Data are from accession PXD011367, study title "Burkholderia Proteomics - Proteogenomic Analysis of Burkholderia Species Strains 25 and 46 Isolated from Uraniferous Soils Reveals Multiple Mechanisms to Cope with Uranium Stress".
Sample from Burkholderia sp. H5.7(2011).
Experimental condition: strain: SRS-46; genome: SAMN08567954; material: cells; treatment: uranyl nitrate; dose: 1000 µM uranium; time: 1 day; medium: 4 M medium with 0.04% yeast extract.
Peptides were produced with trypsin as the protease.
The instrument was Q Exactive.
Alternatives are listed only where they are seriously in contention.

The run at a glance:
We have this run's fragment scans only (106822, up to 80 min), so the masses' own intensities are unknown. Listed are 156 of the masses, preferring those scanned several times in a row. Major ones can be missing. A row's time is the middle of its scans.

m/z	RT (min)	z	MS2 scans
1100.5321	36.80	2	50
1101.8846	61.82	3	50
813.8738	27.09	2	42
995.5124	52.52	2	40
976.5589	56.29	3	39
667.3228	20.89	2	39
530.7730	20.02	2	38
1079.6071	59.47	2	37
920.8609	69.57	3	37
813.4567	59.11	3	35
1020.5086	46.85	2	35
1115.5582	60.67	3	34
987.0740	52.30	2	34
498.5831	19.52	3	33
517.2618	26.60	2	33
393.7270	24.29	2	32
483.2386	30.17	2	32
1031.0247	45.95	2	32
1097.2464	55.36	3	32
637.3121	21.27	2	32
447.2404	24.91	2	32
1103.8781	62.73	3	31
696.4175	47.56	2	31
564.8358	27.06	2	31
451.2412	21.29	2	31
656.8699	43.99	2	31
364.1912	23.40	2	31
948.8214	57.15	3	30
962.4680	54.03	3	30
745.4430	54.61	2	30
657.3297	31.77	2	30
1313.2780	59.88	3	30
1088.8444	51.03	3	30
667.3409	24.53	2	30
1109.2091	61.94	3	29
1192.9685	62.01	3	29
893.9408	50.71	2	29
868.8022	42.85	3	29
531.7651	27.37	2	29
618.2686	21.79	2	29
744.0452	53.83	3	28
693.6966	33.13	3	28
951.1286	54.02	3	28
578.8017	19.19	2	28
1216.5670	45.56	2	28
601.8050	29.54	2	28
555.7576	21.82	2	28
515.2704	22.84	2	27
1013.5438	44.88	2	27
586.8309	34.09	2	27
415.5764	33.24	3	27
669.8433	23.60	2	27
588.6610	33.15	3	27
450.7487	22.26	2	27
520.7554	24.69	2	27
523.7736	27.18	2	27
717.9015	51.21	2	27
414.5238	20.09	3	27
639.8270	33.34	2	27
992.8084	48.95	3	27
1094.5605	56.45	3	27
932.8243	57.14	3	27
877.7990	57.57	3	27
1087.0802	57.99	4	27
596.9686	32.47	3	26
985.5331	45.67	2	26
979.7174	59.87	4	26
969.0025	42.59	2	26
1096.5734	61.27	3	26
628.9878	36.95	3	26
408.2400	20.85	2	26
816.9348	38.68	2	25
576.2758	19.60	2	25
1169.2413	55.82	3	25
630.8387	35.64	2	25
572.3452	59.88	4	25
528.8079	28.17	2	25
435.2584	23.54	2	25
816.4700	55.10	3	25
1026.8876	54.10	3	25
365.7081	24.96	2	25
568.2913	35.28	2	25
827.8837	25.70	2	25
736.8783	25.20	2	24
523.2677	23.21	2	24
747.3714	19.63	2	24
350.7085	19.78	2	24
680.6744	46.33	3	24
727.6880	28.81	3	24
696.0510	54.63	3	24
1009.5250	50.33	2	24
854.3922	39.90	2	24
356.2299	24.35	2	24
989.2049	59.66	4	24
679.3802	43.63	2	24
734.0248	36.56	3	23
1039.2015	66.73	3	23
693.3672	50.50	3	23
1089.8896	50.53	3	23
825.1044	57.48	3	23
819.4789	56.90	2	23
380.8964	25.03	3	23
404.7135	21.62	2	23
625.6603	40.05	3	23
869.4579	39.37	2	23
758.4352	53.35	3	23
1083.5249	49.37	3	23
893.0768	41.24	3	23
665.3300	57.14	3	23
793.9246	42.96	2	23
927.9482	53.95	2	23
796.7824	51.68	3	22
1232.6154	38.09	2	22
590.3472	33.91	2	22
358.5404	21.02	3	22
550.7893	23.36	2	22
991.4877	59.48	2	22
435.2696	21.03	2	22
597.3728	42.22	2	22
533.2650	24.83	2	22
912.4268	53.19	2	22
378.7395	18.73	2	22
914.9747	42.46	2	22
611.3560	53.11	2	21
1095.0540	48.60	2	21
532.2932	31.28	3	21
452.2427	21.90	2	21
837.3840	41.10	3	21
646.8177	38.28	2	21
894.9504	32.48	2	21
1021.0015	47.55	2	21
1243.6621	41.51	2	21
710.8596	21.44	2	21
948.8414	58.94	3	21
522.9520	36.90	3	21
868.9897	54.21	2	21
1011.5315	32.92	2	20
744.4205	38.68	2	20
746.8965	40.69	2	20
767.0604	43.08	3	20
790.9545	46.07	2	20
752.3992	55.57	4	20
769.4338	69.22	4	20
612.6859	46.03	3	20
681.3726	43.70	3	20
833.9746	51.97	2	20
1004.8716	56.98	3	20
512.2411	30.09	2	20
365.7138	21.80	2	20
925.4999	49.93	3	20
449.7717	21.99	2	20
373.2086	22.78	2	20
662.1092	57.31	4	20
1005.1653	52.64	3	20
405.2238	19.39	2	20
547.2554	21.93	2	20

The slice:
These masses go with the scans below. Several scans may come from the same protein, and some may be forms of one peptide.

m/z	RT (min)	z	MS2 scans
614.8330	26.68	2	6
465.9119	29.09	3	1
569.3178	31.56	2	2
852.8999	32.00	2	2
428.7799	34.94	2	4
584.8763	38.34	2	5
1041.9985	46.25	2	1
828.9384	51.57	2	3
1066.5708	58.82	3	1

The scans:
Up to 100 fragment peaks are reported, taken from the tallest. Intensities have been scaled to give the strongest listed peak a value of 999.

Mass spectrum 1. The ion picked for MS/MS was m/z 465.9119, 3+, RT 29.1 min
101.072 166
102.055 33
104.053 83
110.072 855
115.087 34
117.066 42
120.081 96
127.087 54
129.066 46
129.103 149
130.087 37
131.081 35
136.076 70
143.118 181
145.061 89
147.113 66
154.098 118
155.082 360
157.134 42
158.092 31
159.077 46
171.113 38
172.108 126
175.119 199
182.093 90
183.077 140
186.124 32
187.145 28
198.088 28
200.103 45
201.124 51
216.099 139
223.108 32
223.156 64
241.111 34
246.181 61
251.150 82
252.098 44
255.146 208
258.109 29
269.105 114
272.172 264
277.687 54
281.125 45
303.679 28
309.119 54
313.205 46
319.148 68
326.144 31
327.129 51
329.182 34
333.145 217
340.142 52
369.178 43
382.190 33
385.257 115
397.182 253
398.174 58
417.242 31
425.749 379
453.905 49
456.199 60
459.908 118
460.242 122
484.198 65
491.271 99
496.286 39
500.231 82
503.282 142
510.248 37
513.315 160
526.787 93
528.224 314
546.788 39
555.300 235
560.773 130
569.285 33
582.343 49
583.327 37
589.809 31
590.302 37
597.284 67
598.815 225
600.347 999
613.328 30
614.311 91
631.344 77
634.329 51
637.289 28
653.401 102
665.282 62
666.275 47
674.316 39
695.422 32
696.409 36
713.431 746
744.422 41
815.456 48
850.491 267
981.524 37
Interpretation: QAAGAM(ox)HLSQLPR (prob. 99%)
From: Large ribosomal RNA subunit accumulation protein YceD (VL15_26390, A0A0J5WQB1, Burkholderia cepacia)
Assigned peaks:
a1	101.072
immonium M	104.053
immonium H	110.072
internal AG	129.066
y1-NH3	158.092
a2	172.108
y1	175.119
b2-H2O	182.093
b2-NH3	183.077
internal SQ-H2O	198.088
b2	200.103
internal LS	201.124
internal SQ	216.099
internal HL-CO	223.156
internal HL	251.150
y2-NH3	255.146
y2	272.172
internal LSQ	329.182
b7-H2O++	333.145
y3	385.257
y7++	425.749
precursor-H2O+++	459.908
precursor-H2O+++ M+1	460.242
y4-NH3	496.286
y4	513.315
b6-H2O	528.224
y5-H2O	582.343
y5-NH3	583.327
y11-H2O++	589.809
y11-NH3++	590.302
y11++	598.815
y5	600.347
y12++	634.329
b7-H2O	665.282
y6-H2O	695.422
y6-NH3	696.409
y6	713.431
y7	850.491
Probable second peptide in the scan: VGKSPIALQGAEVK/3 at m/z 466.28, with y1 147.113, y2 246.181, y5 503.282, y6 631.344, b7 653.401, y7 744.422

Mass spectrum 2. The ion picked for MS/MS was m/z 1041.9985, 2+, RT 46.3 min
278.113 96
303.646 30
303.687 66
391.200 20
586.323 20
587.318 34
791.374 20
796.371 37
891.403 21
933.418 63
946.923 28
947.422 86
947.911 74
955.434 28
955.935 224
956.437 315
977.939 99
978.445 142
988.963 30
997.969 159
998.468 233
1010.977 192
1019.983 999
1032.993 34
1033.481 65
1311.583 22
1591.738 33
Interpretation: unassigned

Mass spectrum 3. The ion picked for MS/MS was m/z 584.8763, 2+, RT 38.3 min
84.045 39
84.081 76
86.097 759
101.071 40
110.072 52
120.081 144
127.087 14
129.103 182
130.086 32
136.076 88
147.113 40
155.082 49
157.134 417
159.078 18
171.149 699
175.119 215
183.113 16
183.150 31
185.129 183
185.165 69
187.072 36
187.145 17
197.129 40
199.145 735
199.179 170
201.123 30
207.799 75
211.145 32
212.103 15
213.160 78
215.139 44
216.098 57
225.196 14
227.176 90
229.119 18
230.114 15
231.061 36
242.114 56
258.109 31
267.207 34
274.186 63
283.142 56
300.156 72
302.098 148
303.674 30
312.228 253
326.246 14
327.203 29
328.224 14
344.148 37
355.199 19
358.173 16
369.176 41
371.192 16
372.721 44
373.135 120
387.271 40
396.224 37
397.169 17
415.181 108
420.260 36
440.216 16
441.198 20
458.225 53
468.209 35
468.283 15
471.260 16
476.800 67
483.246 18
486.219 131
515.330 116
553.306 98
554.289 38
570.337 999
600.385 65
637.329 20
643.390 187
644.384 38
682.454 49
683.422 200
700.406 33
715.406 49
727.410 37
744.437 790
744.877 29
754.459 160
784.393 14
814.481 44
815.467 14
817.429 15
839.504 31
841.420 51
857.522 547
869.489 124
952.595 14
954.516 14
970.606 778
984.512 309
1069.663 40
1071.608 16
Interpretation: VVLLTQQIVR (prob. 99%)
From: Holliday junction branch migration complex subunit RuvA (ruvA, A0A095F3L6, Burkholderia cepacia)
Assigned peaks:
immonium Q-NH3	84.045
immonium L/I	86.097
immonium Q	101.071
a2	171.149
y1	175.119
internal VL-CO	185.165
internal LT-CO	187.145
internal LT-H2O	197.129
b2	199.145
internal LL-CO	199.179
internal TQ-H2O	212.103
internal VL	213.160
internal LT	215.139
internal LL	227.176
internal TQ	230.114
y2	274.186
b3	312.228
internal VLL	326.246
internal LLT	328.224
internal TQQ	358.173
y6++	372.721
y3	387.271
y7-H2O++	420.260
internal LTQQ	471.260
y8-H2O++	476.800
y4	515.330
y5	643.390
y6-NH3	727.410
y6	744.437
y7-H2O	839.504
y7	857.522
y8-H2O	952.595
y8	970.606
Probable second peptide in the scan: ALDDAIPANLR/2 at m/z 584.82, with b2 185.129, b3 300.156, b4 415.181, b5 486.219, y5 570.337, y6 683.422, y7 754.459, y8 869.489, y9 984.512

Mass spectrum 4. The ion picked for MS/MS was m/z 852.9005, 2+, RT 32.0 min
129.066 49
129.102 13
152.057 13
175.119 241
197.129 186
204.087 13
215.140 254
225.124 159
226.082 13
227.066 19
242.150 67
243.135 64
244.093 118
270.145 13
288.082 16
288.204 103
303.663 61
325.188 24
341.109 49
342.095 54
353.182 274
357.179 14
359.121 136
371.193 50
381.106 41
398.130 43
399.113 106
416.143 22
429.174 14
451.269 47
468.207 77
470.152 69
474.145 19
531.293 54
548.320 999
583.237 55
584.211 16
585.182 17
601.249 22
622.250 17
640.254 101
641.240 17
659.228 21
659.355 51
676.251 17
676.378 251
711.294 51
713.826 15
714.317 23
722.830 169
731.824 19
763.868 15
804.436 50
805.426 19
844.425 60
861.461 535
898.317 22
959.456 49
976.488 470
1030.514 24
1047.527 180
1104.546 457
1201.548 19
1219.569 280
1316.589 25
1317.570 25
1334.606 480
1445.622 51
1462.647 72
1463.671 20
Interpretation: ELQDDGADGQQPYLR (prob. 99%)
From: Large ribosomal RNA subunit accumulation protein YceD (VL15_26390, A0A0J5WQB1, Burkholderia cepacia)
Assigned peaks:
internal GA	129.066
y1	175.119
a2	215.140
b2-H2O	225.124
internal LQ	242.150
b2	243.135
internal QD	244.093
internal DDG	288.082
y2	288.204
b3-H2O	353.182
internal LQD	357.179
internal QDD	359.121
b3	371.193
internal QDDG	416.143
internal DGQQ	429.174
y3	451.269
b4-H2O	468.207
y4-NH3	531.293
y4	548.320
b5-H2O	583.237
b5-NH3	584.211
b5	601.249
b6-H2O	640.254
b6-NH3	641.240
y5-NH3	659.355
y5	676.378
b7-H2O	711.294
y13-H2O++	722.830
y13++	731.824
y6	804.436
y7-NH3	844.425
y7	861.461
y8-NH3	959.456
y8	976.488
y9-NH3	1030.514
y9	1047.527
y10	1104.546
y11-H2O	1201.548
y11	1219.569
y12-H2O	1316.589
y12-NH3	1317.570
y12	1334.606
y13-NH3	1445.622
y13	1462.647

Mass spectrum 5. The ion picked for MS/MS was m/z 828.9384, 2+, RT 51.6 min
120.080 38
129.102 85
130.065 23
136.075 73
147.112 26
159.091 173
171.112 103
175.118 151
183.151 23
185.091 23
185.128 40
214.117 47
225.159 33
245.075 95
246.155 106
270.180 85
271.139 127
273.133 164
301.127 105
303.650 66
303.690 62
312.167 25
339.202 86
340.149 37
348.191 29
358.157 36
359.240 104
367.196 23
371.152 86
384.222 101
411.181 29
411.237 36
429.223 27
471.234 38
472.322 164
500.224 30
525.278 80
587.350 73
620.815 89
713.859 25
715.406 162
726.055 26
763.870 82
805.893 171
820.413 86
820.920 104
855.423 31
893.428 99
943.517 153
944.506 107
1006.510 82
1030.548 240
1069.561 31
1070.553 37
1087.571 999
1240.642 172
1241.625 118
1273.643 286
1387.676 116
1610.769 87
Interpretation: IGVNWGSLDQDLLAR (prob. 99%)
From: 4-hydroxy-3-methylbut-2-en-1-yl diphosphate synthase (flavodoxin) (ispG, A0AA89CH10, Burkholderia cepacia)
Assigned peaks:
immonium W	159.091
b2	171.112
y1	175.118
internal LA	185.128
internal VN	214.117
y2	246.155
b3	270.180
internal GVN	271.139
internal NW-CO	273.133
internal NW	301.127
y3	359.240
b4-NH3	367.196
b4	384.222
y4	472.322
y5	587.350
y6	715.406
y8	943.517
y9	1030.548
y10-H2O	1069.561
y10	1087.571
y11	1273.643

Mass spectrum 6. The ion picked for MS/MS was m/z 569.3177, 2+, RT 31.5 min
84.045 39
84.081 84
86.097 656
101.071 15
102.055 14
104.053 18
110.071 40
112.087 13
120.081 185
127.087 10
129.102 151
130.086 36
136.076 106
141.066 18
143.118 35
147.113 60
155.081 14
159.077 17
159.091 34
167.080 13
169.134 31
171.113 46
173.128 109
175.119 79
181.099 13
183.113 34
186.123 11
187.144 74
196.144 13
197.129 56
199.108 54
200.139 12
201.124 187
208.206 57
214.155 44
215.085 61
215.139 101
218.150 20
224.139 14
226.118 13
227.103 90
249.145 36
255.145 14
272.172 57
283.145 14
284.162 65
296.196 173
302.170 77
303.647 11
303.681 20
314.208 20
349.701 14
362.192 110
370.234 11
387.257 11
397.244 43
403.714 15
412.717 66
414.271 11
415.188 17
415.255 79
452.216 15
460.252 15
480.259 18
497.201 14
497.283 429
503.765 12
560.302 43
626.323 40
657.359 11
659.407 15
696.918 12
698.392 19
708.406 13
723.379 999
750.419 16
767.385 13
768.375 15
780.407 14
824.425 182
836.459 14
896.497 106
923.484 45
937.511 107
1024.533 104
Interpretation: ISLTPEPGAPR (prob. 99%)
From: 4-hydroxy-3-methylbut-2-en-1-yl diphosphate synthase (flavodoxin) (ispG, A0AA89CH10, Burkholderia cepacia)
Assigned peaks:
immonium E-H2O	84.045
immonium L/I	86.097
immonium E	102.055
immonium R-NH3	112.087
internal PG-CO	127.087
internal PG	155.081
internal TP-CO	171.113
a2	173.128
y1	175.119
internal TP-H2O	181.099
b2-H2O	183.113
internal LT-CO	187.144
internal LT-H2O	197.129
internal TP	199.108
b2	201.124
internal LT	215.139
internal PGA	226.118
internal PE	227.103
y5++	249.145
y2-NH3	255.145
y2	272.172
internal SLT-H2O	284.162
b3-H2O	296.196
internal SLT	302.170
b3	314.208
y7++	362.192
a4	387.257
b4-H2O	397.244
y8-H2O++	403.714
y8++	412.717
b4	415.255
internal PEPGA	452.216
y9-H2O++	460.252
y5-NH3	480.259
y5	497.283
y10-H2O++	503.765
y6	626.323
y7	723.379
y8	824.425
y9	937.511
y10	1024.533

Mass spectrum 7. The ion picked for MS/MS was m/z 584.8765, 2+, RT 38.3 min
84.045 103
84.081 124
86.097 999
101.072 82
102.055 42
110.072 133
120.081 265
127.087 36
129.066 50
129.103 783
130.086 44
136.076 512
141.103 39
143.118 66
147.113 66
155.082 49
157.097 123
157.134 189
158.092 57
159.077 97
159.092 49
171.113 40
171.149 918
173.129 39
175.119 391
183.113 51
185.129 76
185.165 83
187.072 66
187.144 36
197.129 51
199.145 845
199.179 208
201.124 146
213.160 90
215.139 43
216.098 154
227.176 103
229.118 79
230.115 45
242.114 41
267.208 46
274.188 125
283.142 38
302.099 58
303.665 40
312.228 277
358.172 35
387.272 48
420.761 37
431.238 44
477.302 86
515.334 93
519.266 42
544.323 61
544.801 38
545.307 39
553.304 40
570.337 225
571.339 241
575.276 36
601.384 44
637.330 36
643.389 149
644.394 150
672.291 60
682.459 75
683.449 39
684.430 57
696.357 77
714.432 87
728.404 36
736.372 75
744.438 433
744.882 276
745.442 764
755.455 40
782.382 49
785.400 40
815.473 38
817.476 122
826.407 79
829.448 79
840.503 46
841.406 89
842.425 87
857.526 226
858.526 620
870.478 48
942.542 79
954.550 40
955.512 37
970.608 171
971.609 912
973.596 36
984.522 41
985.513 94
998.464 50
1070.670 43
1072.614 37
Same precursor as scan 3 and at about the same time. Recurring here: that scan's y1, y2, y3, y4, y5, y6, y7 and y8.
Interpretation: VVLLTQQIVR (prob. 99%)
From: Holliday junction branch migration complex subunit RuvA (ruvA, A0A095F3L6, Burkholderia cepacia)
Assigned peaks:
immonium Q-NH3	84.045
immonium L/I	86.097
immonium Q	101.072
y1-NH3	158.092
a2	171.149
y1	175.119
b2	199.145
y2	274.188
b3	312.228
internal TQQ	358.172
y3	387.272
y4	515.334
y5	643.389
y6	744.438
y7-NH3	840.503
y7	857.526
y8	970.608

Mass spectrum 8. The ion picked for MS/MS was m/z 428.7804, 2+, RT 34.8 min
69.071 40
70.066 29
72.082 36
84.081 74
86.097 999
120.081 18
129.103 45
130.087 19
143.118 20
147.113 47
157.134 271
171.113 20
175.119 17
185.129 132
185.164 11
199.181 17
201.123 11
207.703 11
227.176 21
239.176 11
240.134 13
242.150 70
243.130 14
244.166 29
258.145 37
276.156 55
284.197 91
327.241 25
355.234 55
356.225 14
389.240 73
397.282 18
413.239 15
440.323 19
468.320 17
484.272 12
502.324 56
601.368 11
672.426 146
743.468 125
Interpretation: IAGILLEK (prob. 99%)
From: Holliday junction branch migration complex subunit RuvA (ruvA, A0A095F3L6, Burkholderia cepacia)
Assigned peaks:
immonium K-NH3	84.081
immonium L/I	86.097
y1-H2O	129.103
y1-NH3	130.087
internal GI-CO	143.118
y1	147.113
a2	157.134
internal GI	171.113
b2	185.129
internal IL-CO	199.181
internal IL	227.176
b3	242.150
y2-H2O	258.145
y2	276.156
internal GIL	284.197
a4	327.241
b4	355.234
y3	389.240
internal GILL	397.282
a5	440.323
b5	468.320
y4	502.324
y6	672.426
y7	743.468

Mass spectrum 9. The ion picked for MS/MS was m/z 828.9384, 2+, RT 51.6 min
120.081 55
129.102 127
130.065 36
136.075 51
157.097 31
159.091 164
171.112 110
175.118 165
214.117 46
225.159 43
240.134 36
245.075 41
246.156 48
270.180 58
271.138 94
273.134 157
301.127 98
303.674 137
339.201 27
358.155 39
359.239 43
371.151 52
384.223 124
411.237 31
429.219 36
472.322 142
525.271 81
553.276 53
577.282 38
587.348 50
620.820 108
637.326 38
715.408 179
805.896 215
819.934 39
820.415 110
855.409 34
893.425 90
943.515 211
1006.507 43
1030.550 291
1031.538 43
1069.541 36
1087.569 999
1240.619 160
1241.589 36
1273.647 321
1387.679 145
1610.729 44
Same precursor as scan 5 and at about the same time. The peaks in common include that scan's y3, y4, y5, y6, y8, y9, y10 and y11.
Interpretation: IGVNWGSLDQDLLAR (prob. 99%)
From: 4-hydroxy-3-methylbut-2-en-1-yl diphosphate synthase (flavodoxin) (ispG, A0AA89CH10, Burkholderia cepacia)
Assigned peaks:
internal GV-CO	129.102
internal GV	157.097
immonium W	159.091
b2	171.112
y1	175.118
internal VN	214.117
y2	246.156
b3	270.180
internal GVN	271.138
internal NW-CO	273.134
internal NW	301.127
y3	359.239
b4	384.223
y4	472.322
b5-NH3	553.276
y5	587.348
y11++	637.326
y6	715.408
precursor-H2O++	819.934
precursor-NH3++	820.415
y8	943.515
y9	1030.550
y10	1087.569
y11	1273.647
y12	1387.679

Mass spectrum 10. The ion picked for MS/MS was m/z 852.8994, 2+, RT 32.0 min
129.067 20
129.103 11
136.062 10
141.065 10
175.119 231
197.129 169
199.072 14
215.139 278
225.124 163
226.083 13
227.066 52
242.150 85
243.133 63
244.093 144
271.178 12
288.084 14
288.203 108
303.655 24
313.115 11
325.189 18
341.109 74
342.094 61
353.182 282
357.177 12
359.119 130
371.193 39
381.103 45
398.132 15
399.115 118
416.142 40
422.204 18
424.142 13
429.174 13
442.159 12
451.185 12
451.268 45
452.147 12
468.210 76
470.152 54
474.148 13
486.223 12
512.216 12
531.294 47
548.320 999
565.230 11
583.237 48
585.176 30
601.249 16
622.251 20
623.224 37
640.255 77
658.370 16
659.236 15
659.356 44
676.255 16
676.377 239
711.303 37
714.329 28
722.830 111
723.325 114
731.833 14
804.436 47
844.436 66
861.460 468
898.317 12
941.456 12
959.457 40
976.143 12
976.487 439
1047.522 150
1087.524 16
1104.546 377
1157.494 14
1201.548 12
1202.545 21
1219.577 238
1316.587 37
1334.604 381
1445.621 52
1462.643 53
The same precursor as scan 4 and at about the same time. Shared peaks include scan 4's y7, y8, y9, y10, y11, y12, y13 and y13++.
Interpretation: ELQDDGADGQQPYLR (prob. 99%)
From: Large ribosomal RNA subunit accumulation protein YceD (VL15_26390, A0A0J5WQB1, Burkholderia cepacia)
Assigned peaks:
internal GA	129.067
y1	175.119
a2	215.139
b2-H2O	225.124
internal LQ	242.150
b2	243.133
internal QD	244.093
y2-NH3	271.178
internal DDG	288.084
y2	288.203
b3-H2O	353.182
internal LQD	357.177
internal QDD	359.119
b3	371.193
internal QDDG	416.142
internal DGQQ	429.174
y3	451.268
b4-H2O	468.210
b4	486.223
y4-NH3	531.294
y4	548.320
b5-H2O	583.237
b5	601.249
b6-H2O	640.255
y5-NH3	659.356
y5	676.377
b7-H2O	711.303
y13-H2O++	722.830
y13-NH3++	723.325
y13++	731.833
y6	804.436
y7-NH3	844.436
y7	861.460
y8-NH3	959.457
y8	976.487
y9	1047.522
y10-NH3	1087.524
y10	1104.546
y11-H2O	1201.548
y11-NH3	1202.545
y11	1219.577
y12-H2O	1316.587
y12	1334.604
y13-NH3	1445.621
y13	1462.643

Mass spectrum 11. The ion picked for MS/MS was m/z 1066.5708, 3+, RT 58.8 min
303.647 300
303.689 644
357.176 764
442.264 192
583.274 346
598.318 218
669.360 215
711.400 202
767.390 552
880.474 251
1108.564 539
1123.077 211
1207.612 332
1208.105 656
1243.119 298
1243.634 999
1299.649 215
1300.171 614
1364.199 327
Interpretation: LGADLGALAGAASPSDHATDILN(deam)ALLALGYSEK with an M+1 precursor (prob. 85%); else LGADLGALAGAASPSDHATDILNALLALGYSEK with an M+2 precursor (prob. 5%)
The 1 Da shift has two readings: isotope or deamidation.
From: Holliday junction branch migration complex subunit RuvA (ruvA, A0A095F3L6, Burkholderia cepacia)
Assigned peaks under the best match:
b4	357.176
y5	583.274
b7	598.318
b8	711.400
y7	767.390
y8	880.474
y21++	1108.564
y24++	1208.105
y25++	1243.634
y26++	1300.171
y28++	1364.199

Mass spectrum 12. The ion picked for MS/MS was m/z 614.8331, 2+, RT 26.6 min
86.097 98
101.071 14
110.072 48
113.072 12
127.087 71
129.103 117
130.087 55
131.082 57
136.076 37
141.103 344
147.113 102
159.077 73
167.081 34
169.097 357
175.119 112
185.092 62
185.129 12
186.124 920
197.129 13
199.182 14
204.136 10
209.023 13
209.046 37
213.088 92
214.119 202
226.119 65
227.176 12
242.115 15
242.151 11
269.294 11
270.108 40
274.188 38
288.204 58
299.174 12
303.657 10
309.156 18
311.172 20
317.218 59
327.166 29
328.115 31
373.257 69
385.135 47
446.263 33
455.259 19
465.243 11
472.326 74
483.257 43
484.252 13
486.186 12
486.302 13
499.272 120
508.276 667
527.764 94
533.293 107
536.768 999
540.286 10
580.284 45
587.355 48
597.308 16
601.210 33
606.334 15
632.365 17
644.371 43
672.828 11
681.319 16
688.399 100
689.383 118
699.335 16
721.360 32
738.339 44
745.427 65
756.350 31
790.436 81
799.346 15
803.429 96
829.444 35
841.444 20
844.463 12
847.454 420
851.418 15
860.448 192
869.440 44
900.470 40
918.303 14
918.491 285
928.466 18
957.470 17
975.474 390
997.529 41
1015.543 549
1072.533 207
Interpretation: NVPAGTGVSEGIK (prob. 99%)
From: Holliday junction branch migration complex subunit RuvA (ruvA, A0A095F3L6, Burkholderia cepacia)
Assigned peaks:
immonium L/I	86.097
y1-H2O	129.103
y1-NH3	130.087
internal GT-CO	131.082
internal PA-CO	141.103
y1	147.113
internal GT	159.077
internal PA	169.097
a2	186.124
internal VP	197.129
b2	214.119
internal PAG	226.119
b3	311.172
y3	317.218
internal PAGT	327.166
y4	446.263
internal PAGTGV	483.257
y11-H2O++	499.272
y11++	508.276
y5	533.293
y6	632.365
y7	689.383
y8	790.436
y9-H2O	829.444
y9	847.454
y10	918.491
y11-H2O	997.529
y11	1015.543

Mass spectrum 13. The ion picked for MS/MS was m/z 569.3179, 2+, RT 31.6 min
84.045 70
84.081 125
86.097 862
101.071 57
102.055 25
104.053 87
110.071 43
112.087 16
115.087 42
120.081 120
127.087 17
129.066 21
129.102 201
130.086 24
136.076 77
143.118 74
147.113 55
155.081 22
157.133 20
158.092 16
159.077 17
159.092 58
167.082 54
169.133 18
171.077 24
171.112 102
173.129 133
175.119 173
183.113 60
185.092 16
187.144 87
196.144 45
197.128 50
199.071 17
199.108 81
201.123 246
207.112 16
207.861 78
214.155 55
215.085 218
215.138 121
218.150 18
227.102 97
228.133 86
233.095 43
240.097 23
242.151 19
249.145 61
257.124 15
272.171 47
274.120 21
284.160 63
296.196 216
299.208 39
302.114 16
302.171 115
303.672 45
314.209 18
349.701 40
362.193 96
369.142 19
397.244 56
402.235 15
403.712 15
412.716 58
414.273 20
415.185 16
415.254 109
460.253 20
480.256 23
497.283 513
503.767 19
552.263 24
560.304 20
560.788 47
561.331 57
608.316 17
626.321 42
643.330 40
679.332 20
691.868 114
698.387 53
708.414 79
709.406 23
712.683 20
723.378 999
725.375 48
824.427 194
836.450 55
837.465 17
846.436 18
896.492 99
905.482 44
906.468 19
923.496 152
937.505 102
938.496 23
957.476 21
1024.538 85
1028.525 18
Same precursor as scan 6 and at about the same time. Shared peaks include scan 6's y5++, y6, y7, y7++, y8, y8++, y9 and y10.
Interpretation: ISLTPEPGAPR (prob. 99%)
From: 4-hydroxy-3-methylbut-2-en-1-yl diphosphate synthase (flavodoxin) (ispG, A0AA89CH10, Burkholderia cepacia)
Assigned peaks:
immonium E-H2O	84.045
immonium L/I	86.097
internal GA-CO	101.071
immonium E	102.055
immonium R-NH3	112.087
internal PG-CO	127.087
internal GA	129.066
internal PG	155.081
y1-NH3	158.092
internal TP-CO	171.112
a2	173.129
y1	175.119
b2-H2O	183.113
internal LT-CO	187.144
internal LT-H2O	197.128
internal TP	199.108
b2	201.123
internal LT	215.138
internal PE	227.102
y5++	249.145
y2	272.171
internal SLT-H2O	284.160
b3-H2O	296.196
internal SLT	302.171
b3	314.209
y7++	362.193
b4-H2O	397.244
y8-H2O++	403.712
y8++	412.716
b4	415.254
y9-H2O++	460.253
y5-NH3	480.256
y5	497.283
y10-H2O++	503.767
y6-H2O	608.316
y6	626.321
y7	723.378
y8	824.427
y9	937.505
y10	1024.538

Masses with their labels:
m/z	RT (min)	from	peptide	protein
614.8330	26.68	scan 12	NVPAGTGVSEGIK	ruvA
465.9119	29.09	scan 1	QAAGAM(ox)HLSQLPR	Large ribosomal RNA subunit accumulation protein YceD (A0A0J5WQB1)
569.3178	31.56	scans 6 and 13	ISLTPEPGAPR	ispG
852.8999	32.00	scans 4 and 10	ELQDDGADGQQPYLR	Large ribosomal RNA subunit accumulation protein YceD (A0A0J5WQB1)
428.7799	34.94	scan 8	IAGILLEK	ruvA
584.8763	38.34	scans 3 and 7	VVLLTQQIVR	ruvA
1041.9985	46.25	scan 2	no label	-
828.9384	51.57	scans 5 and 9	IGVNWGSLDQDLLAR	ispG
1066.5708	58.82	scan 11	LGADLGALAGAASPSDHATDILN(deam)ALLALGYSEK with an M+1 precursor	ruvA

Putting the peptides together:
- Scans 1, 4 and 10: 2 peptides of Large ribosomal RNA subunit accumulation protein YceD (VL15_26390, A0A0J5WQB1, Burkholderia cepacia). These scans cover residues 29-41 and 68-82 of its 212 residues.
- Scans 3, 7, 8, 11 and 12: 4 peptides of Holliday junction branch migration complex subunit RuvA (ruvA, A0A095F3L6, Burkholderia cepacia). These scans cover residues 5-12, 45-54, 132-164 and 172-184 of its 193 residues.
- Scans 5, 6, 9 and 13: 2 peptides of 4-hydroxy-3-methylbut-2-en-1-yl diphosphate synthase (flavodoxin) (ispG, A0AA89CH10, Burkholderia cepacia). These scans cover residues 167-181 and 286-296 of its 434 residues.